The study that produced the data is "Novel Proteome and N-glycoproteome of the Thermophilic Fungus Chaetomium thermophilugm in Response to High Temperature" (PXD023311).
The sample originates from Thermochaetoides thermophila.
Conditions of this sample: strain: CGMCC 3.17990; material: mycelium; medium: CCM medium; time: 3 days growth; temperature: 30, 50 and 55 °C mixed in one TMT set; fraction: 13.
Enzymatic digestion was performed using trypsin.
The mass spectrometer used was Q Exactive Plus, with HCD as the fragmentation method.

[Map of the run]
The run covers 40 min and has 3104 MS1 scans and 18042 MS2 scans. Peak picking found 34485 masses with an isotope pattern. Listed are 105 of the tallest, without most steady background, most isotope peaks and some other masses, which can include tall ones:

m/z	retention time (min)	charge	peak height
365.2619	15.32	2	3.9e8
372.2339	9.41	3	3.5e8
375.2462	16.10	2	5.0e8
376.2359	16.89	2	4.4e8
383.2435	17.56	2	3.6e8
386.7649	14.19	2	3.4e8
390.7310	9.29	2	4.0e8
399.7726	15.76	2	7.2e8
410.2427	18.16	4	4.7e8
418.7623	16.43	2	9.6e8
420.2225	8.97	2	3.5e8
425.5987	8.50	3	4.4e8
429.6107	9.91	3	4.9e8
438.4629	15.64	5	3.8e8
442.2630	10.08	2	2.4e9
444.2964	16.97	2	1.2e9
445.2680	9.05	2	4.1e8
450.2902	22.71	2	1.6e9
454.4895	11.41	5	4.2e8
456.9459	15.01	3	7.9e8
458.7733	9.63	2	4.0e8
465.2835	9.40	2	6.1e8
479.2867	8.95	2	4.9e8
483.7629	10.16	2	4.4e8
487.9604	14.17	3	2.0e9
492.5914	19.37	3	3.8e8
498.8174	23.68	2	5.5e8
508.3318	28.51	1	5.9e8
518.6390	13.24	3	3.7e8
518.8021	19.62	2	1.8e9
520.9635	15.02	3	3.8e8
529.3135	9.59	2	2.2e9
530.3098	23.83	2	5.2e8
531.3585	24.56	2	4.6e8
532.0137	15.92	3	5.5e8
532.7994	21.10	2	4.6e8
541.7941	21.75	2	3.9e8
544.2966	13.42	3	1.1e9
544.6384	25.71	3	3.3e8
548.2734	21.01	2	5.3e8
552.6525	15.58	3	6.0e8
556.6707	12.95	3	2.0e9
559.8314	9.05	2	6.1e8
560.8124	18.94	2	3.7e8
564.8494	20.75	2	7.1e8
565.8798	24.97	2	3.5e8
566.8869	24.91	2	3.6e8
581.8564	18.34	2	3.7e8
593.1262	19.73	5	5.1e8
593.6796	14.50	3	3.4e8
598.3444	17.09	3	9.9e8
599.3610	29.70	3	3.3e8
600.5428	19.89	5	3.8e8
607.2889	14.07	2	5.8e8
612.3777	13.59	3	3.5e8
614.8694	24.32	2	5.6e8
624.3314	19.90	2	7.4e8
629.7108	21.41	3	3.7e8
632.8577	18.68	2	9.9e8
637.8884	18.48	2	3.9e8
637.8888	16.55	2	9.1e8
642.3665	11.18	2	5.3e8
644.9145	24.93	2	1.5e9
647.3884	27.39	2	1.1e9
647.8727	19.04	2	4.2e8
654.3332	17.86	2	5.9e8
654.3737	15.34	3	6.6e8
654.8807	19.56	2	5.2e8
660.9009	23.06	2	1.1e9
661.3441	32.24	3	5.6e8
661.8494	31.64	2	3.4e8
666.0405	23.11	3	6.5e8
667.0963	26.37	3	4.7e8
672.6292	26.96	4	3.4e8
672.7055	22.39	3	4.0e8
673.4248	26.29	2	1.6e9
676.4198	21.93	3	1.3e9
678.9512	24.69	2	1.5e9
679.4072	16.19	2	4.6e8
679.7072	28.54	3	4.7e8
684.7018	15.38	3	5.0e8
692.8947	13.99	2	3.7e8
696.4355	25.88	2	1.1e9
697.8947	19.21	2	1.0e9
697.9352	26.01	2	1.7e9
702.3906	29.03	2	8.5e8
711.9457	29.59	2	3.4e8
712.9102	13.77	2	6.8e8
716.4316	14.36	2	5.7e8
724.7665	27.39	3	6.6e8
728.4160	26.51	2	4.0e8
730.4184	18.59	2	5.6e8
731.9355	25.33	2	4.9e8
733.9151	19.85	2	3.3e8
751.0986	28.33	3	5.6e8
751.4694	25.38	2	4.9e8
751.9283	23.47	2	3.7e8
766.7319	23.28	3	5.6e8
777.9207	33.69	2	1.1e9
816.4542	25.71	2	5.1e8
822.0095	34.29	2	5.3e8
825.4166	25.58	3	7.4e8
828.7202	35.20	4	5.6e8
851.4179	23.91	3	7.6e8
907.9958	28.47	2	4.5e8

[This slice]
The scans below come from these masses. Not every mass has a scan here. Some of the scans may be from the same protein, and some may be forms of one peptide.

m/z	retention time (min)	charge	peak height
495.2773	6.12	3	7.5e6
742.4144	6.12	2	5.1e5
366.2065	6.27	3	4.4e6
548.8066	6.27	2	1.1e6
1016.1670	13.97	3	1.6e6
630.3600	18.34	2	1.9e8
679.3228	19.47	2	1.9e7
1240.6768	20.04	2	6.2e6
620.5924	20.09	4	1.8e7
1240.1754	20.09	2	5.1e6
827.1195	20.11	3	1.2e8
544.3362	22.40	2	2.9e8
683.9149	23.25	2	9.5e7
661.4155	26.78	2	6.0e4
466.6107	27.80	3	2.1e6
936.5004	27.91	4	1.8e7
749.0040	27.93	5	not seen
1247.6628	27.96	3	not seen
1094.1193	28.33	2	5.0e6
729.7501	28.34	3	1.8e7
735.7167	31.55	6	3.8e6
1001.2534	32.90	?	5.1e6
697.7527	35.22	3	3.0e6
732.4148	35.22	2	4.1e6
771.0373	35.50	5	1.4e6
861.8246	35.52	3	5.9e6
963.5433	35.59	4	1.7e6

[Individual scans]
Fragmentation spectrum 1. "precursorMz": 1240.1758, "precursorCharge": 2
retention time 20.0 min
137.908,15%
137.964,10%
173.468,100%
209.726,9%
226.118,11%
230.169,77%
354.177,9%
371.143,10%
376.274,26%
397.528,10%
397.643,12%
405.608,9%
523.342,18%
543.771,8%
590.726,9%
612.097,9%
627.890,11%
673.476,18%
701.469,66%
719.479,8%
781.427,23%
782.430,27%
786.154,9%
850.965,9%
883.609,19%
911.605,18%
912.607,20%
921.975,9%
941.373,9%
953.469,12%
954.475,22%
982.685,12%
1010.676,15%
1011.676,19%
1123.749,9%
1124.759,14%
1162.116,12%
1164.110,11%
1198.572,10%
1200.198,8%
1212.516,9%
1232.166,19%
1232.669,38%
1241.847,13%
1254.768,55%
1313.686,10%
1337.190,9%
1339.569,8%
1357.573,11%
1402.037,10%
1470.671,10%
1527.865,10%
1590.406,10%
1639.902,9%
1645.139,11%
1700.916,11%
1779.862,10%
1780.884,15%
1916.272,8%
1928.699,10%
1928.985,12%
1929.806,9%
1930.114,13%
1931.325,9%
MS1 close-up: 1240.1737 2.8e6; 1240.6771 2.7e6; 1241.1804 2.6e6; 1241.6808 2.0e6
Fragment matches: 376.274 = y1 +K[TMT6plex] | 523.342 = y2 +F | 781.427 = y4 +EE | 953.469 = y6 +GD | 701.469 = b3 +[TMT6plex]-GGK[TMT6plex] | 911.605 = b5 +PI | 1010.676 = b6 +V | 1123.749 = b7 +I | 1339.569 = y9-NH3 | 673.476 = a3 | 883.609 = a5 | 230.169 = cleaved tag | 912.607 = b5 iso1 | 1011.676 = b6 iso1
Hits:
#1 [TMT6plex]-GGK[TMT6plex]PIVIC[Carbamidomethyl]NEGDEEFK[TMT6plex]	near certain, 99%
Source protein: glutamine--fructose-6-phosphate transaminase (isomerizing) (CTHT_0003740, G0RZP9, Chaetomium thermophilum)

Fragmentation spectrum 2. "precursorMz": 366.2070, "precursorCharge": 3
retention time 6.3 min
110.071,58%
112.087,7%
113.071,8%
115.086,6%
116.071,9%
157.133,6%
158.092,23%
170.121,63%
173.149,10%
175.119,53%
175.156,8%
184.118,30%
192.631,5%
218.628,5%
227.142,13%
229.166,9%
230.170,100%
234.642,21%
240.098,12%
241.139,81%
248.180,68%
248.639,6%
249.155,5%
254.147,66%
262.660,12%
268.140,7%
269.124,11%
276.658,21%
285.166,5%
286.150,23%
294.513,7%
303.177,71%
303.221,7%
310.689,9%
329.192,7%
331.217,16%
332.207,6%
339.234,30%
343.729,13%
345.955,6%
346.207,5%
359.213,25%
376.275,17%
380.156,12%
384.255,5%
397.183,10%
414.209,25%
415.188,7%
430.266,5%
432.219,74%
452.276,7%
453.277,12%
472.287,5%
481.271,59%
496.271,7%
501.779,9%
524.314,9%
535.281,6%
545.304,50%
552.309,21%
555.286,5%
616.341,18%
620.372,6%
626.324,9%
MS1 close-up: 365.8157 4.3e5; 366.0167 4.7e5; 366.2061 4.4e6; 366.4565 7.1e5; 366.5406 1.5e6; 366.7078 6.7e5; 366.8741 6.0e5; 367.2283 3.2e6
Fragment matches: 175.119 = y1 +R | 303.177 = y2 +Q | 432.219 = y3 +E | 545.304 = y4 +L | 616.341 = y5 +A | 184.118 = b1^2 +[TMT6plex]-H | 481.271 = b2 +N | 241.139 = b2^2 | 552.309 = b3 +A | 276.658 = b3^2 | 158.092 = y1-NH3 | 285.166 = y2-H2O | 286.150 = y2-NH3 | 414.209 = y3-H2O | 415.188 = y3-NH3 | 535.281 = b3-NH3 | 339.234 = a1 | 453.277 = a2 | 524.314 = a3 | 110.071 = immonium H | 112.087 = immonium R-NH3 | 230.170 = cleaved tag
Hits:
#1 [TMT6plex]-HNALEQR	near certain, 99%
Source protein: Putative myosin MYO2 protein (CTHT_0028070, G0S7G6, Chaetomium thermophilum)

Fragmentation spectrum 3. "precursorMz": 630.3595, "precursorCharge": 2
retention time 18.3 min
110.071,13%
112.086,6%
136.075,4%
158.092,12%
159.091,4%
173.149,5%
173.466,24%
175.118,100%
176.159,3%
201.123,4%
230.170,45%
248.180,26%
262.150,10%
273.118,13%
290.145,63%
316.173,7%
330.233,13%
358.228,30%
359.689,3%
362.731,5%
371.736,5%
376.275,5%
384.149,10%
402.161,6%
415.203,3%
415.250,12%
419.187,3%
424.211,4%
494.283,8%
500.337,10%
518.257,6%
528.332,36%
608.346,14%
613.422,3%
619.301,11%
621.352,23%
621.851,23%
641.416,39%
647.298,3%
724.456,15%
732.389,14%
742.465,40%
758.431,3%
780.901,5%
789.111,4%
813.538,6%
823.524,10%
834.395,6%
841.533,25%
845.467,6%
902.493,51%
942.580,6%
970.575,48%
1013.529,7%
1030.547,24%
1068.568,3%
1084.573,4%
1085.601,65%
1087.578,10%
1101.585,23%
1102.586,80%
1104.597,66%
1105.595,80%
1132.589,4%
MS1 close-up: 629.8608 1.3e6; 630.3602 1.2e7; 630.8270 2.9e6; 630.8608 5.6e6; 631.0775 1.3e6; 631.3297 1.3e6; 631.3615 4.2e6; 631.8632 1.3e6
Fragment matches: 175.118 = y1 +R | 290.145 = y2 +D | 419.187 = y3 +E | 518.257 = y4 +V | 619.301 = y5 +T | 732.389 = y6 +L | 845.467 = y7 +L | 902.493 = y8 +G | 358.228 = b1 +[TMT6plex]-Q | 415.250 = b2 +G | 528.332 = b3 +L | 641.416 = b4 +L | 742.465 = b5 +T | 841.533 = b6 +V | 970.575 = b7 +E | 1085.601 = b8 +D | 158.092 = y1-NH3 | 273.118 = y2-NH3 | 402.161 = y3-NH3 | 724.456 = b5-H2O | 823.524 = b6-H2O | 1068.568 = b8-NH3 | 330.233 = a1 | 500.337 = a3 | 613.422 = a4 | 813.538 = a6 | 942.580 = a7 | 621.352 = precursor-H2O^2 | 621.851 = precursor-NH3^2 | 201.123 = TV internal | 112.086 = immonium R-NH3 | 230.170 = cleaved tag
Hits:
#1 [TMT6plex]-QGLLTVEDR	near certain, 99%
Source protein: Aminopeptidase (CTHT_0067310, G0SGR7, Chaetomium thermophilum)

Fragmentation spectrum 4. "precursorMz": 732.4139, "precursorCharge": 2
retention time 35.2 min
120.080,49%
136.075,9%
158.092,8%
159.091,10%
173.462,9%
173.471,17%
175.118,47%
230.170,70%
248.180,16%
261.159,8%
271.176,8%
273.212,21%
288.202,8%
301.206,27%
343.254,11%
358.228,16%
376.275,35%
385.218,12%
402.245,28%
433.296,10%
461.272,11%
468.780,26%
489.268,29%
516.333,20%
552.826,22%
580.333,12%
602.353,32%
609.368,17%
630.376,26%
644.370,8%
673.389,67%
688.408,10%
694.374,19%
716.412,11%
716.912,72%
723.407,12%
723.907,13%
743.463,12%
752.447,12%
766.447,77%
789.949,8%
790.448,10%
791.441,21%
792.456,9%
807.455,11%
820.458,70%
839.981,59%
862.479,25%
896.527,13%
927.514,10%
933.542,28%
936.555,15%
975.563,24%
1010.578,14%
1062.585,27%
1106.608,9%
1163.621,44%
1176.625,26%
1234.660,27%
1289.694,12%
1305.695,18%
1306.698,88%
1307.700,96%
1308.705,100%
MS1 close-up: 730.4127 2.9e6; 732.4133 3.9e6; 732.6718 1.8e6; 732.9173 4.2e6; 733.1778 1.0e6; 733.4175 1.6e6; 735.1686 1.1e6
Fragment matches: 175.118 = y1 +R | 288.202 = y2 +L | 402.245 = y3 +N | 644.370 = y5 +LE | 791.441 = y6 +F | 862.479 = y7 +A | 975.563 = y8 +L | 1106.608 = y9 +M | 1163.621 = y10 +G | 301.206 = b1 +[TMT6plex]-A | 358.228 = b2 +G | 489.268 = b3 +M | 602.353 = b4 +L | 673.389 = b5 +A | 820.458 = b6 +F | 933.542 = b7 +L | 1062.585 = b8 +E | 1176.625 = b9 +N | 158.092 = y1-NH3 | 271.176 = y2-NH3 | 385.218 = y3-NH3 | 273.212 = a1 | 461.272 = a3 | 723.407 = precursor-H2O^2 | 723.907 = precursor-NH3^2 | 261.159 = FL internal | 120.080 = immonium F | 230.170 = cleaved tag
Hits:
#1 [TMT6plex]-AGMLAFLENLR	near certain, 99%
Source protein: Putative myosin MYO2 protein (CTHT_0028070, G0S7G6, Chaetomium thermophilum)

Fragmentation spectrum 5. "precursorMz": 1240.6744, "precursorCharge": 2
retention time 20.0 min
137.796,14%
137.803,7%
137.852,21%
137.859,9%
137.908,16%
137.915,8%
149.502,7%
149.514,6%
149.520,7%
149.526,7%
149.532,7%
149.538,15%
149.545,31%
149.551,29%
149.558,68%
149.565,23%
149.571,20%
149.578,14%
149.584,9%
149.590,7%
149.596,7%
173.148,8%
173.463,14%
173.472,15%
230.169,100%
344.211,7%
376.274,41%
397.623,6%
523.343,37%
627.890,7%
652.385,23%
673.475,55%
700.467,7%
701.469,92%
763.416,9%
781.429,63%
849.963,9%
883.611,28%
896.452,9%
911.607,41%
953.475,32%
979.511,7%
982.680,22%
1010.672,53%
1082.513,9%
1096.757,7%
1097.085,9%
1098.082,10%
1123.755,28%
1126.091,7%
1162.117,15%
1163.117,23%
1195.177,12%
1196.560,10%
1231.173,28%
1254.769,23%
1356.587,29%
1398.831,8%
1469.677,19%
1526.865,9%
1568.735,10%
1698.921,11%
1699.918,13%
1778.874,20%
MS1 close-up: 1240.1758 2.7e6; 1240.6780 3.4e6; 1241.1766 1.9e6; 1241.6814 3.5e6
Fragment matches: 376.274 = y1 +K[TMT6plex] | 523.343 = y2 +F | 652.385 = y3 +E | 781.429 = y4 +E | 896.452 = y5 +D | 953.475 = y6 +G | 1082.513 = y7 +E | 1196.560 = y8 +N | 1356.587 = y9 +C[Carbamidomethyl] | 1469.677 = y10 +I | 1568.735 = y11 +V | 1778.874 = y13 +PI | 1097.085 = y15^2 +GK[TMT6plex] | 344.211 = b2 +[TMT6plex]-GG | 701.469 = b3 +K[TMT6plex] | 911.607 = b5 +PI | 1010.672 = b6 +V | 1123.755 = b7 +I | 1526.865 = b10 +C[Carbamidomethyl]NE | 1698.921 = b12 +GD | 849.963 = b12^2 | 763.416 = y4-H2O | 673.475 = a3 | 883.611 = a5 | 982.680 = a6 | 1231.173 = precursor-H2O^2 | 230.169 = cleaved tag | 1699.918 = b12 iso1
Hits:
#1 [TMT6plex]-GGK[TMT6plex]PIVIC[Carbamidomethyl]NEGDEEFK[TMT6plex] as its M+1 isotope	near certain, 99%
Source protein: glutamine--fructose-6-phosphate transaminase (isomerizing) (CTHT_0003740, G0RZP9, Chaetomium thermophilum)

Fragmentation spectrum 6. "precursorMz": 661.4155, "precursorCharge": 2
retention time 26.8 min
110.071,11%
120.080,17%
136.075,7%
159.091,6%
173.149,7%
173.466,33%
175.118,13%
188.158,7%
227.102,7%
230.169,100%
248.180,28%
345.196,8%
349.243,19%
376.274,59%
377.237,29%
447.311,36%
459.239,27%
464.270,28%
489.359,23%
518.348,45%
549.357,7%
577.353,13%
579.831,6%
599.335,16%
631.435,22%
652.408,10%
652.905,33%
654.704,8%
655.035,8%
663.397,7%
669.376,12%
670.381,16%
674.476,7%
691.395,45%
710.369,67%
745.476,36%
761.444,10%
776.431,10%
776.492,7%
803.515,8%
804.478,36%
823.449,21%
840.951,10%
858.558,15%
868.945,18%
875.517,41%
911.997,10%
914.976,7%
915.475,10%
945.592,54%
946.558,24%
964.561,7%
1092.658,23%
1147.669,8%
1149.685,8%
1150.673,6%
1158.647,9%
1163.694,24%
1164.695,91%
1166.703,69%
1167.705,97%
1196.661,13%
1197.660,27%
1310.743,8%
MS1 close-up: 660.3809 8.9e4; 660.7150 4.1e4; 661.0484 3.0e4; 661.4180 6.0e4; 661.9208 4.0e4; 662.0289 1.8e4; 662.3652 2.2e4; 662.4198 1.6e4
Fragment matches: 376.274 = y1 +K[TMT6plex] | 447.311 = y2 +A | 518.348 = y3 +A | 631.435 = y4 +L | 745.476 = y5 +N | 858.558 = y6 +L | 945.592 = y7 +S | 377.237 = b1 +[TMT6plex]-F | 464.270 = b2 +S | 577.353 = b3 +L | 691.395 = b4 +N | 804.478 = b5 +L | 875.517 = b6 +A | 946.558 = b7 +A | 349.243 = a1 | 549.357 = a3 | 663.397 = a4 | 652.408 = precursor-H2O^2 | 652.905 = precursor-NH3^2 | 120.080 = immonium F | 230.169 = cleaved tag
Hits:
#1 [TMT6plex]-FSLNLAAK[TMT6plex]	near certain, 99%
Source protein: Aminopeptidase (CTHT_0067310, G0SGR7, Chaetomium thermophilum)

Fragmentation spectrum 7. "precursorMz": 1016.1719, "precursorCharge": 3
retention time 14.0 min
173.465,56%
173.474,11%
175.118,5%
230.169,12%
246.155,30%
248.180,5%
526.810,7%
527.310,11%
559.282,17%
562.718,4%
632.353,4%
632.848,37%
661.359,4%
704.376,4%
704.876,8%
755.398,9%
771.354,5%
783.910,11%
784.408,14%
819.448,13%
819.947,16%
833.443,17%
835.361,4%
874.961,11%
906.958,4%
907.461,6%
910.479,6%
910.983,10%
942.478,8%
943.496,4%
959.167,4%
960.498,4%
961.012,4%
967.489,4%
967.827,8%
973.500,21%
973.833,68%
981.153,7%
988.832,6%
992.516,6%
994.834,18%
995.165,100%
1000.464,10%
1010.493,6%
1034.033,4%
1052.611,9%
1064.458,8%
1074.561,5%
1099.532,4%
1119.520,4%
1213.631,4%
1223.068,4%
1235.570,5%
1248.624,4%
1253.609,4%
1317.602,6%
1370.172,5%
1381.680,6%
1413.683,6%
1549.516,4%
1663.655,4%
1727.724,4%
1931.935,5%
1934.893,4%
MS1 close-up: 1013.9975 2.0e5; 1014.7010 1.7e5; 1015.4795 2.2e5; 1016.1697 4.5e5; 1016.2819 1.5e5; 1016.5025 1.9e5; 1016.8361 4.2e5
Fragment matches: 175.118 = y1 +R | 246.155 = y2 +A | 559.282 = y5 +PTD | 835.361 = y7 +M[Oxidation]E | 1064.458 = y9 +TQ | 1052.611 = b5 | 526.810 = b5^2 | 632.848 = b7^2 +PD | 661.359 = b8^2 +G | 704.876 = b9^2 +S | 755.398 = b10^2 +T | 783.910 = b11^2 +G | 833.443 = b12^2 +V | 906.958 = b13^2 +M[Oxidation] | 942.478 = b14^2 +A | 1000.464 = y9-CH4SO | 1099.532 = y10-CH4SO | 1317.602 = y12-CH4SO | 1034.033 = b16-NH3^2 | 994.834 = precursor-CH4SO^3 | 1010.493 = precursor-NH3^3 | 230.169 = cleaved tag | 784.408 = b11^2 iso1 | 907.461 = b13^2 iso1
Hits:
#1 [TMT6plex]-STYK[TMT6plex]NPDGSTGVM[Oxidation]AVTQM[Oxidation]EPTDAR	very likely, 90%
Source protein: Aminopeptidase (CTHT_0067310, G0SGR7, Chaetomium thermophilum)

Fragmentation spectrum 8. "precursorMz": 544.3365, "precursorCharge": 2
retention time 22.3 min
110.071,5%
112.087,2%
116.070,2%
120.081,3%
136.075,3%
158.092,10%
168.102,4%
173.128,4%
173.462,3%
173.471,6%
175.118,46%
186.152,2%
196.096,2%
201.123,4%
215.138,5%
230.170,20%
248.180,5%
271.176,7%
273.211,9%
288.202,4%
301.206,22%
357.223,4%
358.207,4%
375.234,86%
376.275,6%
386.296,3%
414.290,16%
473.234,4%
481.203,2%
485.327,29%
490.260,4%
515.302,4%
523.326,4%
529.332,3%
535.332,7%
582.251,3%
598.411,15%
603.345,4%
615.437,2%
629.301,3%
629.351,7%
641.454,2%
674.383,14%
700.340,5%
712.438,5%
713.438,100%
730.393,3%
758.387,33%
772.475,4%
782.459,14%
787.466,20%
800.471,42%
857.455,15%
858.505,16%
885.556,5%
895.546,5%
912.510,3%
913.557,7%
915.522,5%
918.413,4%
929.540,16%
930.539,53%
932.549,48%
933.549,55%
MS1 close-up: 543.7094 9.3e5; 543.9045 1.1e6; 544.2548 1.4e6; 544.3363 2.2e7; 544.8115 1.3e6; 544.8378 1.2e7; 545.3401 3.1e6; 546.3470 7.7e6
Fragment matches: 175.118 = y1 +R | 288.202 = y2 +L | 375.234 = y3 +S | 490.260 = y4 +D | 603.345 = y5 +L | 674.383 = y6 +A | 787.466 = y7 +L | 301.206 = b1 +[TMT6plex]-A | 414.290 = b2 +L | 485.327 = b3 +A | 598.411 = b4 +L | 713.438 = b5 +D | 800.471 = b6 +S | 913.557 = b7 +L | 158.092 = y1-NH3 | 271.176 = y2-NH3 | 357.223 = y3-H2O | 358.207 = y3-NH3 | 473.234 = y4-NH3 | 782.459 = b6-H2O | 895.546 = b7-H2O | 273.211 = a1 | 386.296 = a2 | 772.475 = a6 | 885.556 = a7 | 535.332 = precursor-H2O^2 | 173.128 = SL-CO internal | 201.123 = SL internal | 112.087 = immonium R-NH3 | 230.170 = cleaved tag
Hits:
#1 [TMT6plex]-ALALDSLR	near certain, 99%
Source protein: Aminopeptidase (CTHT_0067310, G0SGR7, Chaetomium thermophilum)

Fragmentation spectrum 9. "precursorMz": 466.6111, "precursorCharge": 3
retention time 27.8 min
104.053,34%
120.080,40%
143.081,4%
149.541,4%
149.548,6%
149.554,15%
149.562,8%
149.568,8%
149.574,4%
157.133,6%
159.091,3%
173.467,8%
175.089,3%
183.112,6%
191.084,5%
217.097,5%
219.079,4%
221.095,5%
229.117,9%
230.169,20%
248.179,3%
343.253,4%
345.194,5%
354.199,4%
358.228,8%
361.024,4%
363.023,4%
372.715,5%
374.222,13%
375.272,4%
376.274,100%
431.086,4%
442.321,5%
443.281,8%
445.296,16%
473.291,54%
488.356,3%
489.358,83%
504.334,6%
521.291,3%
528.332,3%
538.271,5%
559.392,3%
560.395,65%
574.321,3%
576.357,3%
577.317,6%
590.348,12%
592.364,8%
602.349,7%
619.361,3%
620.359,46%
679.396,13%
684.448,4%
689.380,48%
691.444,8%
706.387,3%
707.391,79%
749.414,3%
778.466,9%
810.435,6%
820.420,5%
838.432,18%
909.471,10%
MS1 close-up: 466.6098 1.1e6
Fragment matches: 376.274 = y1 +K[TMT6plex] | 489.358 = y2 +L | 560.395 = y3 +A | 778.466 = y5 +SM | 374.222 = b2 +[TMT6plex]-GS | 473.291 = b3 +V | 620.359 = b4 +F | 707.391 = b5 +S | 838.432 = b6 +M | 909.471 = b7 +A | 602.349 = b4-H2O | 689.380 = b5-H2O | 820.420 = b6-H2O | 445.296 = a3 | 592.364 = a4 | 679.396 = a5 | 810.435 = a6 | 191.084 = SM-CO internal | 219.079 = SM internal | 104.053 = immonium M | 120.080 = immonium F | 230.169 = cleaved tag
Hits:
#1 [TMT6plex]-GSVFSMALK[TMT6plex]	near certain, 99%
Source protein: Aminopeptidase (CTHT_0067310, G0SGR7, Chaetomium thermophilum)

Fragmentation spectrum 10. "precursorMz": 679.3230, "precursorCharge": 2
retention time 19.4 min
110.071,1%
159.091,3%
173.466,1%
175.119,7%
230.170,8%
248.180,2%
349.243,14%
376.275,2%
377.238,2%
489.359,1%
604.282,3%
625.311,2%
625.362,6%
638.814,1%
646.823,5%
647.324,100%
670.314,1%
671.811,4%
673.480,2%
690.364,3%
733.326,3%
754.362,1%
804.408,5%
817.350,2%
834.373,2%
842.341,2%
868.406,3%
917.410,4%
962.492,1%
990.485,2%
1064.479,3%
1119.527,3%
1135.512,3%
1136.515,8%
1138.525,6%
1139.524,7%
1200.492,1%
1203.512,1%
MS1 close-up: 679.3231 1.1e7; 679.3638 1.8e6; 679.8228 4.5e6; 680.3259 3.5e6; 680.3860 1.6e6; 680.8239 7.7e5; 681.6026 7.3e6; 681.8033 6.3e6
Fragment matches: 175.119 = y1 +R | 604.282 = y4 +NWE | 733.326 = y5 +E | 834.373 = y6 +T | 377.238 = b1 +[TMT6plex]-F | 754.362 = b4 +M[Oxidation]TE | 868.406 = b5 +N | 817.350 = y6-NH3 | 917.410 = y7-CH4SO | 690.364 = b4-CH4SO | 804.408 = b5-CH4SO | 990.485 = b6-CH4SO | 1119.527 = b7-CH4SO | 349.243 = a1 | 647.324 = precursor-CH4SO^2 | 670.314 = precursor-H2O^2 | 159.091 = immonium W | 230.170 = cleaved tag
Hits:
#1 [TMT6plex]-FM[Oxidation]TENWER	near certain, 99%
Source protein: Aminopeptidase (CTHT_0067310, G0SGR7, Chaetomium thermophilum)

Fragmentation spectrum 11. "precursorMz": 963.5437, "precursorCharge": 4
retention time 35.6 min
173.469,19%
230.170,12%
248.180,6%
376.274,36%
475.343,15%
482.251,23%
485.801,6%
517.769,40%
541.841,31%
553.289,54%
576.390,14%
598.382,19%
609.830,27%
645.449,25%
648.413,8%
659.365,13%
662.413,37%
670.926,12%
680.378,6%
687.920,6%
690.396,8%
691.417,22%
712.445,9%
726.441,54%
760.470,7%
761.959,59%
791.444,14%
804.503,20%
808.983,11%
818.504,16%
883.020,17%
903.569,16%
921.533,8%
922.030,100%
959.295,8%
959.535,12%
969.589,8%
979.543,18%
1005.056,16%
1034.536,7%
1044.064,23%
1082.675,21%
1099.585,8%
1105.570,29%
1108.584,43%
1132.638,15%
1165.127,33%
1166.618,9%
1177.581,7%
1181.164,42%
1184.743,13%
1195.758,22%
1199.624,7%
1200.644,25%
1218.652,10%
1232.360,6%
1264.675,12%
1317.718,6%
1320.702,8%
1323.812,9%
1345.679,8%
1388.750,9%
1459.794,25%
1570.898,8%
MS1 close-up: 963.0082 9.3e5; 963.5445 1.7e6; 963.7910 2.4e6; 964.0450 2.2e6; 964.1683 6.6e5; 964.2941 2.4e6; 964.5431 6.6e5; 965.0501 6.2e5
Fragment matches: 376.274 = y1 +K[TMT6plex] | 475.343 = y2 +V | 645.449 = y4 +GL | 760.470 = y5 +D | 687.920 = y8^2 +K[TMT6plex]QE | 808.983 = y10^2 +LE | 922.030 = y12^2 +PE | 979.543 = y13^2 +D | 1044.064 = y14^2 +E | 1108.584 = y15^2 +E | 1165.127 = y16^2 +I | 1200.644 = y17^2 +A | 1264.675 = y18^2 +Q | 969.589 = b6 | 1082.675 = b7 +L | 541.841 = b7^2 | 1195.758 = b8 +I | 598.382 = b8^2 | 1323.812 = b9 +Q | 662.413 = b9^2 | 726.441 = b10^2 +Q | 761.959 = b11^2 +A | 818.504 = b12^2 +I | 883.020 = b13^2 +E | 1005.056 = b15^2 +ED | 1099.585 = y15-H2O^2 | 959.295 = precursor-NH3^4 | 230.170 = cleaved tag
Hits:
#1 [TMT6plex]-LRDIELLIQQAIEEDPELEK[TMT6plex]QEDGLVK[TMT6plex]	near certain, 99%
Source protein: Putative microtubule binding protein (CTHT_0022150, G0S410, Chaetomium thermophilum)

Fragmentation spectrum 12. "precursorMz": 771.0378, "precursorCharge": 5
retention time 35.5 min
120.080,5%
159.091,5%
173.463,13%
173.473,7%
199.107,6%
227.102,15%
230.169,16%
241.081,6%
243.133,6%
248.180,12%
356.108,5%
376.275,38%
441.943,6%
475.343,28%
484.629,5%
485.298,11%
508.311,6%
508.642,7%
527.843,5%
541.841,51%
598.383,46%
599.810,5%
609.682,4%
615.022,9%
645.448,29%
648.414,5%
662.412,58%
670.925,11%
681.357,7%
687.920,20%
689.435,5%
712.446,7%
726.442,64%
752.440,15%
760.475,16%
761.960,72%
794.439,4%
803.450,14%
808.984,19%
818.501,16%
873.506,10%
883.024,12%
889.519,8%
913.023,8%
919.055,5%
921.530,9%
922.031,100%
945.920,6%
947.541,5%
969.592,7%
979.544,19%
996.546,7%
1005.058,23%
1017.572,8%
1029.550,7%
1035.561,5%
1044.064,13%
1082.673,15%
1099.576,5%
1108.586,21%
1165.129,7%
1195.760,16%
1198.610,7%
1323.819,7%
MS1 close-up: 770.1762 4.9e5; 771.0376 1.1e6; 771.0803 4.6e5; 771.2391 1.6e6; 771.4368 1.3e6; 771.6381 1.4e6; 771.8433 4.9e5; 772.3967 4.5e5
Same neutral mass as scan 11, in a different charge state and at about the same time. Recurring here: scan 11's y5, y8^2, y10^2, y12^2, y13^2, y14^2, y15^2 and y16^2.
Fragment matches: 376.275 = y1 +K[TMT6plex] | 475.343 = y2 +V | 645.448 = y4 +GL | 760.475 = y5 +D | 889.519 = y6 +E | 1017.572 = y7 +Q | 687.920 = y8^2 +K[TMT6plex] | 752.440 = y9^2 +E | 808.984 = y10^2 +L | 873.506 = y11^2 +E | 922.031 = y12^2 +P | 615.022 = y12^3 | 979.544 = y13^2 +D | 1044.064 = y14^2 +E | 1108.586 = y15^2 +E | 1165.129 = y16^2 +I | 969.592 = b6 | 485.298 = b6^2 | 1082.673 = b7 +L | 541.841 = b7^2 | 1195.760 = b8 +I | 598.383 = b8^2 | 1323.819 = b9 +Q | 662.412 = b9^2 | 726.442 = b10^2 +Q | 761.960 = b11^2 +A | 818.501 = b12^2 +I | 883.024 = b13^2 +E | 947.541 = b14^2 +E | 1005.058 = b15^2 +D | 913.023 = y12-H2O^2 | 1035.561 = y14-NH3^2 | 1099.576 = y15-H2O^2 | 996.546 = b15-NH3^2 | 199.107 = PE-CO internal | 227.102 = PE internal | 243.133 = IE internal | 230.169 = cleaved tag
Hits:
#1 [TMT6plex]-LRDIELLIQQAIEEDPELEK[TMT6plex]QEDGLVK[TMT6plex]	near certain, 99%
Source protein: Putative microtubule binding protein (CTHT_0022150, G0S410, Chaetomium thermophilum)

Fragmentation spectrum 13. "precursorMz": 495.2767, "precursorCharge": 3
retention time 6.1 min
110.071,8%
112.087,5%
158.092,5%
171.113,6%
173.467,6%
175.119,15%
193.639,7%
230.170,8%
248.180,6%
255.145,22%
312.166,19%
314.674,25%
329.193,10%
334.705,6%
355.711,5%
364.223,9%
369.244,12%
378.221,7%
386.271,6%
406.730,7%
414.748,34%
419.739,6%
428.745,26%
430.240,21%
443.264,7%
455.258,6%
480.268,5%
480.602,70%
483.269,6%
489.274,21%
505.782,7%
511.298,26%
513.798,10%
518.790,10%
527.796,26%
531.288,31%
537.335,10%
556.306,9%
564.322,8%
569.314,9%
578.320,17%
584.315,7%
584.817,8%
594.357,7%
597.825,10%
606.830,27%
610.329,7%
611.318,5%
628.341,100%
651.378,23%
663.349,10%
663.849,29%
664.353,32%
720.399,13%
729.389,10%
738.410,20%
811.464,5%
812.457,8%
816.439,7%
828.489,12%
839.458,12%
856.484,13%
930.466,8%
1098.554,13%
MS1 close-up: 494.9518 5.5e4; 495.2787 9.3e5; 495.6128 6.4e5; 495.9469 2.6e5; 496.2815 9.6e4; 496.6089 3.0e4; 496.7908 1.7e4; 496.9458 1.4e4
Fragment matches: 175.119 = y1 +R | 329.193 = y3 +GP | 430.240 = y4 +T | 531.288 = y5 +T | 628.341 = y6 +P | 314.674 = y6^2 | 729.389 = y7 +T | 930.466 = y10 +GGS | 1098.554 = y12 +PA | 386.271 = b1 +[TMT6plex]-R | 193.639 = b1^2 | 334.705 = b5^2 | 378.221 = b6^2 +S | 856.484 = b7 +T | 428.745 = b7^2 | 527.796 = b9^2 +PT | 578.320 = b10^2 +T | 606.830 = b11^2 +G | 158.092 = y1-NH3 | 255.145 = y2-NH3 | 312.166 = y3-NH3 | 610.329 = y6-H2O | 611.318 = y6-NH3 | 537.335 = b3-NH3 | 594.357 = b4-NH3 | 651.378 = b5-NH3 | 738.410 = b6-NH3 | 839.458 = b7-NH3 | 419.739 = b7-H2O^2 | 518.790 = b9-H2O^2 | 569.314 = b10-H2O^2 | 597.825 = b11-H2O^2 | 828.489 = a7 | 489.274 = precursor-H2O^3 | 112.087 = immonium R-NH3 | 230.170 = cleaved tag
Hits:
#1 [TMT6plex]-RPAGGSTPTTGPR	near certain, 99%
Source protein: Putative microtubule binding protein (CTHT_0022150, G0S410, Chaetomium thermophilum)

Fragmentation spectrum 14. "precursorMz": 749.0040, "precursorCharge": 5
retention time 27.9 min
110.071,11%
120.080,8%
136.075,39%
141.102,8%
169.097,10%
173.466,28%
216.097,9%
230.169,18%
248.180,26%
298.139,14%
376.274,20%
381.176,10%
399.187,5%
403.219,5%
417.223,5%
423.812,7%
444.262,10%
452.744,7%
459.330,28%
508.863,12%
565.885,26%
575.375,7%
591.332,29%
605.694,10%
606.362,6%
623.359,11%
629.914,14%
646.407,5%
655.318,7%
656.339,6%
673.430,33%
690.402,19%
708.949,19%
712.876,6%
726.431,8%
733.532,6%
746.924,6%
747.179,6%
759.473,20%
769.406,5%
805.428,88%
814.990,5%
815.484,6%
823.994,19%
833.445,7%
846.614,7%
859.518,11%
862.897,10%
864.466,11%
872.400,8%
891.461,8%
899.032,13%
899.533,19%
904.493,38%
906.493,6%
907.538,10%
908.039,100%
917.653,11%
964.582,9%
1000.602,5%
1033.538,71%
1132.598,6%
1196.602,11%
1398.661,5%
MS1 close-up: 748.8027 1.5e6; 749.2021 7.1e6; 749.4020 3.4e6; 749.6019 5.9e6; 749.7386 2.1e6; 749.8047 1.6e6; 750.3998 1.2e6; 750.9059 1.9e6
Fragment matches: 376.274 = y1 +K[TMT6plex] | 733.532 = y2 +K[TMT6plex] | 846.614 = y3 +L | 423.812 = y3^2 | 917.653 = y4 +A | 459.330 = y4^2 | 508.863 = y5^2 +V | 565.885 = y6^2 +N | 629.914 = y7^2 +Q | 673.430 = y8^2 +S | 708.949 = y9^2 +A | 759.473 = y10^2 +T | 823.994 = y11^2 +E | 859.518 = y12^2 +A | 908.039 = y13^2 +P | 605.694 = y13^3 | 964.582 = y14^2 +L | 444.262 = b2 +[TMT6plex]-VD | 591.332 = b3 +F | 690.402 = b4 +V | 805.428 = b5 +D | 904.493 = b6 +V | 1033.538 = b7 +E | 1196.602 = b8 +Y | 1398.661 = b10 +SD | 814.990 = y11-H2O^2 | 815.484 = y11-NH3^2 | 899.032 = y13-H2O^2 | 899.533 = y13-NH3^2 | 141.102 = PA-CO internal | 169.097 = PA internal | 216.097 = NT internal | 298.139 = PAE internal | 399.187 = PAET internal | 120.080 = immonium F | 136.075 = immonium Y | 230.169 = cleaved tag
Hits:
#1 [TMT6plex]-VDFVDVEYSDENTALPAETASQNVALK[TMT6plex]K[TMT6plex]	near certain, 99%
Source protein: glutamine--fructose-6-phosphate transaminase (isomerizing) (CTHT_0003740, G0RZP9, Chaetomium thermophilum)

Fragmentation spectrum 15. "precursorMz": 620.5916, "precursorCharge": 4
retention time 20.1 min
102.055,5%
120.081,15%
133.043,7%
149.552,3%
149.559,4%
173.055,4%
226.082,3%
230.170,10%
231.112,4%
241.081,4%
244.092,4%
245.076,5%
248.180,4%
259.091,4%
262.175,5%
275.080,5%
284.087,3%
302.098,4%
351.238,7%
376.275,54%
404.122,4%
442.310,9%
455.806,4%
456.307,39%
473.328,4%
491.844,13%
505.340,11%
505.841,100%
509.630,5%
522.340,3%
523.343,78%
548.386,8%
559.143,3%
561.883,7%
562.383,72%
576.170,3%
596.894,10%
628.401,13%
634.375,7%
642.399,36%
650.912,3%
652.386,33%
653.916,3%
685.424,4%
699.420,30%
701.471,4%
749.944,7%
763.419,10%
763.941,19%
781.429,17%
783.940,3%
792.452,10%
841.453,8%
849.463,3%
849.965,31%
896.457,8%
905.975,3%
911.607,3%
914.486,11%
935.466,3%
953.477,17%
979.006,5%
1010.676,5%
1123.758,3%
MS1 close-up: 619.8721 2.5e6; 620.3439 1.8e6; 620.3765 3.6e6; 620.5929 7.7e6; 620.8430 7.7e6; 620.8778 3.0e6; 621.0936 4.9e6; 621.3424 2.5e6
The same neutral mass as scan 1, at another charge and at about the same time. Recurring here: that scan's b3, b5, b6, b7, y1, y2, y4 and y6.
Fragment matches: 376.275 = y1 +K[TMT6plex] | 523.343 = y2 +F | 262.175 = y2^2 | 652.386 = y3 +E | 781.429 = y4 +E | 896.457 = y5 +D | 953.477 = y6 +G | 701.471 = b3 +[TMT6plex]-GGK[TMT6plex] | 351.238 = b3^2 | 911.607 = b5 +PI | 456.307 = b5^2 | 1010.676 = b6 +V | 505.841 = b6^2 | 1123.758 = b7 +I | 562.383 = b7^2 | 642.399 = b8^2 +C[Carbamidomethyl] | 699.420 = b9^2 +N | 763.941 = b10^2 +E | 792.452 = b11^2 +G | 849.965 = b12^2 +D | 914.486 = b13^2 +E | 979.006 = b14^2 +E | 634.375 = y3-H2O | 763.419 = y4-H2O | 935.466 = y6-H2O | 783.940 = b11-NH3^2 | 841.453 = b12-NH3^2 | 905.975 = b13-NH3^2 | 173.055 = GD internal | 226.082 = NE-H2O internal | 241.081 = EE-H2O internal | 244.092 = NE internal | 245.076 = DE internal | 259.091 = EE internal | 275.080 = C[Carbamidomethyl]N internal | 284.087 = EGD-H2O internal | 302.098 = EGD internal | 404.122 = C[Carbamidomethyl]NE internal | 102.055 = immonium E | 120.081 = immonium F | 133.043 = immonium C(cam) | 230.170 = cleaved tag
Hits:
#1 [TMT6plex]-GGK[TMT6plex]PIVIC[Carbamidomethyl]NEGDEEFK[TMT6plex]	near certain, 99%
Source protein: glutamine--fructose-6-phosphate transaminase (isomerizing) (CTHT_0003740, G0RZP9, Chaetomium thermophilum)

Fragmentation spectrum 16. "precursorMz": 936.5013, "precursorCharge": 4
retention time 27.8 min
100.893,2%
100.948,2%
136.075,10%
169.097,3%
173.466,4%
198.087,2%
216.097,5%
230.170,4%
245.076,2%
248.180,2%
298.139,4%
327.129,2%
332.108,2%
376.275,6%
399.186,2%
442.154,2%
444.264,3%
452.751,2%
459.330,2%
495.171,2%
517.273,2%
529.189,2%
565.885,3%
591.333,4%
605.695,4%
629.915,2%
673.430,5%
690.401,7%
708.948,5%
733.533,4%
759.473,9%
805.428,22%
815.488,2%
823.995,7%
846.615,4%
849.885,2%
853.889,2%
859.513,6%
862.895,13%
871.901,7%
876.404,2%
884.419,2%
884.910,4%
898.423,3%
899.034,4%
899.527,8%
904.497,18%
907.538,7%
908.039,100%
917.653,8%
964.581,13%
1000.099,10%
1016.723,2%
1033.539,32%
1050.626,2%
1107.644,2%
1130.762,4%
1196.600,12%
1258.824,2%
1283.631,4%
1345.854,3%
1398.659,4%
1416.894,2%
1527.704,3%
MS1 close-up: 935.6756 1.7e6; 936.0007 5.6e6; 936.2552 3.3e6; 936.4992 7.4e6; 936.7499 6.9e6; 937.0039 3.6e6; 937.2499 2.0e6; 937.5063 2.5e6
Fragment matches: 376.275 = y1 +K[TMT6plex] | 733.533 = y2 +K[TMT6plex] | 846.615 = y3 +L | 917.653 = y4 +A | 459.330 = y4^2 | 1016.723 = y5 +V | 1130.762 = y6 +N | 565.885 = y6^2 | 1258.824 = y7 +Q | 629.915 = y7^2 | 1345.854 = y8 +S | 673.430 = y8^2 | 1416.894 = y9 +A | 708.948 = y9^2 | 759.473 = y10^2 +T | 823.995 = y11^2 +E | 859.513 = y12^2 +A | 908.039 = y13^2 +P | 605.695 = y13^3 | 964.581 = y14^2 +L | 1000.099 = y15^2 +A | 1050.626 = y16^2 +T | 1107.644 = y17^2 +N | 444.264 = b2 +[TMT6plex]-VD | 591.333 = b3 +F | 690.401 = b4 +V | 805.428 = b5 +D | 904.497 = b6 +V | 1033.539 = b7 +E | 1196.600 = b8 +Y | 1283.631 = b9 +S | 1398.659 = b10 +D | 1527.704 = b11 +E | 815.488 = y11-NH3^2 | 899.034 = y13-H2O^2 | 899.527 = y13-NH3^2 | 169.097 = PA internal | 198.087 = NT-H2O internal | 216.097 = NT internal | 245.076 = DE internal | 298.139 = PAE internal | 332.108 = SDE internal | 399.186 = PAET internal | 495.171 = EYSD internal | 136.075 = immonium Y | 230.170 = cleaved tag
Hits:
#1 [TMT6plex]-VDFVDVEYSDENTALPAETASQNVALK[TMT6plex]K[TMT6plex] as its M+2 isotope	near certain, 99%
Source protein: glutamine--fructose-6-phosphate transaminase (isomerizing) (CTHT_0003740, G0RZP9, Chaetomium thermophilum)

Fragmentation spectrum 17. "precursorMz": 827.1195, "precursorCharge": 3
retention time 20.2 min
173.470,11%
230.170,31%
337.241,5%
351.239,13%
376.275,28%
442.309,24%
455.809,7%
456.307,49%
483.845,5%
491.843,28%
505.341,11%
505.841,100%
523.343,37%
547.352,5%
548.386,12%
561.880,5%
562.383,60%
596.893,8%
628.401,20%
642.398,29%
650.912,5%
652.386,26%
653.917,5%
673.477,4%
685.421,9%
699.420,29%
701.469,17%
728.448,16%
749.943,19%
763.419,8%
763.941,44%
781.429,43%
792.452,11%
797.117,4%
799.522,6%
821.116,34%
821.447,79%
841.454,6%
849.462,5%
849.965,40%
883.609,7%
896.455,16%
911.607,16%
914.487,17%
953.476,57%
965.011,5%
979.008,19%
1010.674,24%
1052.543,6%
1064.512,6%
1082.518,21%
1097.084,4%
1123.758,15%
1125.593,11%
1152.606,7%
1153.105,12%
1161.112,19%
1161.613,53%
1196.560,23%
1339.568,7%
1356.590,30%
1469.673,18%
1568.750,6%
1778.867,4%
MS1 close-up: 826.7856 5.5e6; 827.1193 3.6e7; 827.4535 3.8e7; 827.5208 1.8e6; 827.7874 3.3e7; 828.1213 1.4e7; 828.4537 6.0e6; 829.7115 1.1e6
The same neutral mass as scan 1, at another charge and at about the same time. The peaks in common include scan 1's b3, b5, b6, b7, y1, y2, y4 and y6.
Fragment matches: 376.275 = y1 +K[TMT6plex] | 523.343 = y2 +F | 652.386 = y3 +E | 781.429 = y4 +E | 896.455 = y5 +D | 953.476 = y6 +G | 1082.518 = y7 +E | 1196.560 = y8 +N | 1356.590 = y9 +C[Carbamidomethyl] | 1469.673 = y10 +I | 1568.750 = y11 +V | 1778.867 = y13 +PI | 1097.084 = y15^2 +GK[TMT6plex] | 701.469 = b3 +[TMT6plex]-GGK[TMT6plex] | 351.239 = b3^2 | 911.607 = b5 +PI | 456.307 = b5^2 | 1010.674 = b6 +V | 505.841 = b6^2 | 1123.758 = b7 +I | 562.383 = b7^2 | 642.398 = b8^2 +C[Carbamidomethyl] | 699.420 = b9^2 +N | 763.941 = b10^2 +E | 792.452 = b11^2 +G | 849.965 = b12^2 +D | 914.487 = b13^2 +E | 979.008 = b14^2 +E | 1052.543 = b15^2 +F | 763.419 = y4-H2O | 1064.512 = y7-H2O | 1339.568 = y9-NH3 | 841.454 = b12-NH3^2 | 673.477 = a3 | 883.609 = a5 | 821.116 = precursor-H2O^3 | 821.447 = precursor-NH3^3 | 230.170 = cleaved tag
Hits:
#1 [TMT6plex]-GGK[TMT6plex]PIVIC[Carbamidomethyl]NEGDEEFK[TMT6plex]	near certain, 99%
Source protein: glutamine--fructose-6-phosphate transaminase (isomerizing) (CTHT_0003740, G0RZP9, Chaetomium thermophilum)

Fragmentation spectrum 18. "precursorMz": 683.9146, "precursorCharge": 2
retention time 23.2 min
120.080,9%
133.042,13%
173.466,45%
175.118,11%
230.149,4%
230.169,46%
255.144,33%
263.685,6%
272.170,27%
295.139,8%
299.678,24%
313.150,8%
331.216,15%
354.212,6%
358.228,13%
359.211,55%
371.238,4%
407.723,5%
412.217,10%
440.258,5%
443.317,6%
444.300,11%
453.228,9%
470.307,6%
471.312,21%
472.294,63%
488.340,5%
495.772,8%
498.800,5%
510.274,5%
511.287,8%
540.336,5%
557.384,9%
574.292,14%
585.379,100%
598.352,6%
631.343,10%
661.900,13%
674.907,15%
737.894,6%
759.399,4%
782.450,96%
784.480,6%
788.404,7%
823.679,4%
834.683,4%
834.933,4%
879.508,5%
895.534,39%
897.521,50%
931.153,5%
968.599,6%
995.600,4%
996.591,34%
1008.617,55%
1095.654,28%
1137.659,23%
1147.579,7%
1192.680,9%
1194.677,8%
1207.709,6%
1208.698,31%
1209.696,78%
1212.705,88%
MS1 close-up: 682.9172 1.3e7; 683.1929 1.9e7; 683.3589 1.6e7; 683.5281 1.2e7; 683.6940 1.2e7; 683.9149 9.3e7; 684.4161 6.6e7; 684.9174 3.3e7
Fragment matches: 175.118 = y1 +R | 272.170 = y2 +P | 371.238 = y3 +V | 470.307 = y4 +V | 782.450 = y7 +PTN | 895.534 = y8 +L | 1008.617 = y9 +L | 359.211 = b1 +[TMT6plex]-E | 472.294 = b2 +L | 585.379 = b3 +L | 897.521 = b6 +PTN | 996.591 = b7 +V | 1095.654 = b8 +V | 255.144 = y2-NH3 | 354.212 = y3-NH3 | 879.508 = b6-H2O | 331.216 = a1 | 444.300 = a2 | 557.384 = a3 | 968.599 = a7 | 674.907 = precursor-H2O^2 | 295.139 = PTN-H2O internal | 313.150 = PTN internal | 412.217 = PTNV internal | 511.287 = PTNVV internal | 230.169 = cleaved tag
Hits:
#1 [TMT6plex]-ELLPTNVVPR	near certain, 99%
Source protein: Aminopeptidase (CTHT_0067310, G0SGR7, Chaetomium thermophilum)

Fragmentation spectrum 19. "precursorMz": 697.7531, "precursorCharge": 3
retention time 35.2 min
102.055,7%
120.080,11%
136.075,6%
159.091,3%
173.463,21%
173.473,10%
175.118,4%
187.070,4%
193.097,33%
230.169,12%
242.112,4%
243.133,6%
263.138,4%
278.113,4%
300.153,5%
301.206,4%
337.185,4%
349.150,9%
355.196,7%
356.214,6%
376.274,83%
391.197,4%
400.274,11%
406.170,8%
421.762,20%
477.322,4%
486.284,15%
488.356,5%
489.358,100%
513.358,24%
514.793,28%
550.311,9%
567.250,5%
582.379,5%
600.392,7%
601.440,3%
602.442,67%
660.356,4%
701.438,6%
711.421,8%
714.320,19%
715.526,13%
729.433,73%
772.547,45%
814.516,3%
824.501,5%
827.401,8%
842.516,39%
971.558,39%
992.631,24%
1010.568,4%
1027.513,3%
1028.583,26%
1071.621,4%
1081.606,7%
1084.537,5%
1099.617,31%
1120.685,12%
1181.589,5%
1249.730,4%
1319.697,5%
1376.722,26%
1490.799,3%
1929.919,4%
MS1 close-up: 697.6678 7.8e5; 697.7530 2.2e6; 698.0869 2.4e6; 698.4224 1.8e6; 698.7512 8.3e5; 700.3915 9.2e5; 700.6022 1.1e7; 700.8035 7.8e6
Fragment matches: no ion series assigned
Hits: none found

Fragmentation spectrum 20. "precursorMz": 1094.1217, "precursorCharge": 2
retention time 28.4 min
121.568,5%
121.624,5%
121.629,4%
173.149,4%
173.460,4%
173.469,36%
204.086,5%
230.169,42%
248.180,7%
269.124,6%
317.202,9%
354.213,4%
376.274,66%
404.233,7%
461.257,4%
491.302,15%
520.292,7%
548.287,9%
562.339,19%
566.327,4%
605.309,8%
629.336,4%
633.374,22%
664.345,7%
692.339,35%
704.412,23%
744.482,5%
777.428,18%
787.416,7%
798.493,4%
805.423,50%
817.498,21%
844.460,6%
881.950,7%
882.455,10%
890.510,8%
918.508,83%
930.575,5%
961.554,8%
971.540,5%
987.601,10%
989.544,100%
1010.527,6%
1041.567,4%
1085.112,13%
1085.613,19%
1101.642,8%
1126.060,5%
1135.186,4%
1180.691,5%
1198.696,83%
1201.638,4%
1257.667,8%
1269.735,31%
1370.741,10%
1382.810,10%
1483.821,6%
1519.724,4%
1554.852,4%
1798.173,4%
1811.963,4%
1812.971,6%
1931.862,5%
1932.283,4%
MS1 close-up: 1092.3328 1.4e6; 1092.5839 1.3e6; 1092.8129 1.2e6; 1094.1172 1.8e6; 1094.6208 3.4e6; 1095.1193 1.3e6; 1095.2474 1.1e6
Fragment matches: 376.274 = y1 +K[TMT6plex] | 491.302 = y2 +D | 562.339 = y3 +A | 633.374 = y4 +A | 704.412 = y5 +A | 817.498 = y6 +L | 930.575 = y7 +L | 987.601 = y8 +G | 1101.642 = y9 +N | 1198.696 = y10 +P | 1269.735 = y11 +A | 1382.810 = y12 +L | 317.202 = b1 +[TMT6plex]-S | 404.233 = b2 +S | 461.257 = b3 +G | 548.287 = b4 +S | 605.309 = b5 +G | 692.339 = b6 +S | 805.423 = b7 +L | 918.508 = b8 +L | 989.544 = b9 +A | 1257.667 = b12 +PNG | 1370.741 = b13 +L | 1483.821 = b14 +L | 1554.852 = b15 +A | 1811.963 = b18 +AAD | 1180.691 = y10-H2O | 787.416 = b7-H2O | 971.540 = b9-H2O | 520.292 = a4 | 664.345 = a6 | 777.428 = a7 | 890.510 = a8 | 961.554 = a9 | 1085.112 = precursor-H2O^2 | 1085.613 = precursor-NH3^2 | 269.124 = PNG internal | 566.327 = PNGLLA internal | 230.169 = cleaved tag | 1812.971 = b18 iso1
Hits:
#1 [TMT6plex]-SSGSGSLLAPNGLLAAADK[TMT6plex]	near certain, 99%
Source protein: glutamine--fructose-6-phosphate transaminase (isomerizing) (CTHT_0003740, G0RZP9, Chaetomium thermophilum)

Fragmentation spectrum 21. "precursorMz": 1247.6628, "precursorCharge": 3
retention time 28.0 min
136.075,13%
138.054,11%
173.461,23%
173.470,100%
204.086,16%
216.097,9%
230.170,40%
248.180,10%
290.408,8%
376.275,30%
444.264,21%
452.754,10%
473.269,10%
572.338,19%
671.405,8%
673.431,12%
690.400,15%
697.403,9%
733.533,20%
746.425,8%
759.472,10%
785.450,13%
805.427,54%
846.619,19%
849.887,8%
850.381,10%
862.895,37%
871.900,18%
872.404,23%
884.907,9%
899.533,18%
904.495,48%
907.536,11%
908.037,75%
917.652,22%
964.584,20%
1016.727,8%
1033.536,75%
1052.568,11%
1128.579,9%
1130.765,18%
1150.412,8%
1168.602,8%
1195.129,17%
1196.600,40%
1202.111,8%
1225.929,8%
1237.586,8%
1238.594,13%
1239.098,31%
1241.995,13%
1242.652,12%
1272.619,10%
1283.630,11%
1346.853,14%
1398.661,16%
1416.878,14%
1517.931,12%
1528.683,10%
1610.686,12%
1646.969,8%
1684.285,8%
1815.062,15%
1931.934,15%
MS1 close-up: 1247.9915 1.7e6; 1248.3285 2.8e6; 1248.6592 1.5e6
Same neutral mass as scan 14, in a different charge state and at about the same time. The peaks in common include that scan's y1, y2, y3, y4, y8^2, y10^2, y13^2 and y14^2.
Fragment matches: 376.275 = y1 +K[TMT6plex] | 733.533 = y2 +K[TMT6plex] | 846.619 = y3 +L | 917.652 = y4 +A | 1016.727 = y5 +V | 1130.765 = y6 +N | 673.431 = y8^2 +SQ | 1416.878 = y9 +A | 1517.931 = y10 +T | 759.472 = y10^2 | 1646.969 = y11 +E | 1815.062 = y13 +PA | 908.037 = y13^2 | 964.584 = y14^2 +L | 444.264 = b2 +[TMT6plex]-VD | 690.400 = b4 +FV | 805.427 = b5 +D | 904.495 = b6 +V | 1033.536 = b7 +E | 1196.600 = b8 +Y | 1283.630 = b9 +S | 1398.661 = b10 +D | 899.533 = y13-NH3^2 | 1168.602 = a8 | 1241.995 = precursor-NH3^3 | 216.097 = NT internal | 136.075 = immonium Y | 230.170 = cleaved tag
Hits:
#1 [TMT6plex]-VDFVDVEYSDENTALPAETASQNVALK[TMT6plex]K[TMT6plex]	near certain, 99%
Source protein: glutamine--fructose-6-phosphate transaminase (isomerizing) (CTHT_0003740, G0RZP9, Chaetomium thermophilum)

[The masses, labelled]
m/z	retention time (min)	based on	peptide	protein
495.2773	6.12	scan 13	[TMT6plex]-RPAGGSTPTTGPR	Putative microtubule binding protein (G0S410)
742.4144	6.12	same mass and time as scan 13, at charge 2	[TMT6plex]-RPAGGSTPTTGPR	Putative microtubule binding protein (G0S410)
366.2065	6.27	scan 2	[TMT6plex]-HNALEQR	Putative myosin MYO2 protein (G0S7G6)
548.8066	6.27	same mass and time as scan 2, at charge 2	[TMT6plex]-HNALEQR	Putative myosin MYO2 protein (G0S7G6)
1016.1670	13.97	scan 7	[TMT6plex]-STYK[TMT6plex]NPDGSTGVM[Oxidation]AVTQM[Oxidation]EPTDAR	Aminopeptidase (G0SGR7)
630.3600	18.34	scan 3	[TMT6plex]-QGLLTVEDR	Aminopeptidase (G0SGR7)
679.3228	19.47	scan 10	[TMT6plex]-FM[Oxidation]TENWER	Aminopeptidase (G0SGR7)
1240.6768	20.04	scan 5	[TMT6plex]-GGK[TMT6plex]PIVIC[Carbamidomethyl]NEGDEEFK[TMT6plex] as its M+1 isotope	glutamine--fructose-6-phosphate transaminase (isomerizing) (G0RZP9)
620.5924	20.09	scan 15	[TMT6plex]-GGK[TMT6plex]PIVIC[Carbamidomethyl]NEGDEEFK[TMT6plex]	glutamine--fructose-6-phosphate transaminase (isomerizing) (G0RZP9)
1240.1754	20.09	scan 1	[TMT6plex]-GGK[TMT6plex]PIVIC[Carbamidomethyl]NEGDEEFK[TMT6plex]	glutamine--fructose-6-phosphate transaminase (isomerizing) (G0RZP9)
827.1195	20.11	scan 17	[TMT6plex]-GGK[TMT6plex]PIVIC[Carbamidomethyl]NEGDEEFK[TMT6plex]	glutamine--fructose-6-phosphate transaminase (isomerizing) (G0RZP9)
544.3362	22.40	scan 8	[TMT6plex]-ALALDSLR	Aminopeptidase (G0SGR7)
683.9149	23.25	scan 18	[TMT6plex]-ELLPTNVVPR	Aminopeptidase (G0SGR7)
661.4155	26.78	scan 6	[TMT6plex]-FSLNLAAK[TMT6plex]	Aminopeptidase (G0SGR7)
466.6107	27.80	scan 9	[TMT6plex]-GSVFSMALK[TMT6plex]	Aminopeptidase (G0SGR7)
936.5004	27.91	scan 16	[TMT6plex]-VDFVDVEYSDENTALPAETASQNVALK[TMT6plex]K[TMT6plex] as its M+2 isotope	glutamine--fructose-6-phosphate transaminase (isomerizing) (G0RZP9)
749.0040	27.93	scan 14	[TMT6plex]-VDFVDVEYSDENTALPAETASQNVALK[TMT6plex]K[TMT6plex]	glutamine--fructose-6-phosphate transaminase (isomerizing) (G0RZP9)
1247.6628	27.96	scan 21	[TMT6plex]-VDFVDVEYSDENTALPAETASQNVALK[TMT6plex]K[TMT6plex]	glutamine--fructose-6-phosphate transaminase (isomerizing) (G0RZP9)
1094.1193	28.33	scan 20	[TMT6plex]-SSGSGSLLAPNGLLAAADK[TMT6plex]	glutamine--fructose-6-phosphate transaminase (isomerizing) (G0RZP9)
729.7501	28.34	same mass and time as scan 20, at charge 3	[TMT6plex]-SSGSGSLLAPNGLLAAADK[TMT6plex]	glutamine--fructose-6-phosphate transaminase (isomerizing) (G0RZP9)
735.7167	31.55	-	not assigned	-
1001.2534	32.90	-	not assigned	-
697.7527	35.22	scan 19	not assigned	-
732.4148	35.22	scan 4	[TMT6plex]-AGMLAFLENLR	Putative myosin MYO2 protein (G0S7G6)
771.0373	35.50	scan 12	[TMT6plex]-LRDIELLIQQAIEEDPELEK[TMT6plex]QEDGLVK[TMT6plex]	Putative microtubule binding protein (G0S410)
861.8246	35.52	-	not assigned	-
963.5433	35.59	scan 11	[TMT6plex]-LRDIELLIQQAIEEDPELEK[TMT6plex]QEDGLVK[TMT6plex]	Putative microtubule binding protein (G0S410)

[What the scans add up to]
- Scans 1, 5, 14, 15, 16, 17, 20 and 21: 3 peptides of glutamine--fructose-6-phosphate transaminase (isomerizing) (CTHT_0003740, G0RZP9, Chaetomium thermophilum). These scans cover residues 258-304 and 684-699 of its 752 residues.
- Scans 2 and 4: 2 peptides of Putative myosin MYO2 protein (CTHT_0028070, G0S7G6, Chaetomium thermophilum). These scans cover residues 772-782 and 981-987 of its 1597 residues.
- Scans 3, 6, 7, 8, 9, 10 and 18: 7 peptides of Aminopeptidase (CTHT_0067310, G0SGR7, Chaetomium thermophilum). These scans cover residues 20-29, 131-154, 252-259, 379-386, 573-581, 714-722 and 798-805 of its 885 residues.
- Scans 11, 12 and 13: 2 peptides of Putative microtubule binding protein (CTHT_0022150, G0S410, Chaetomium thermophilum). These scans cover residues 140-152 and 201-227 of its 255 residues.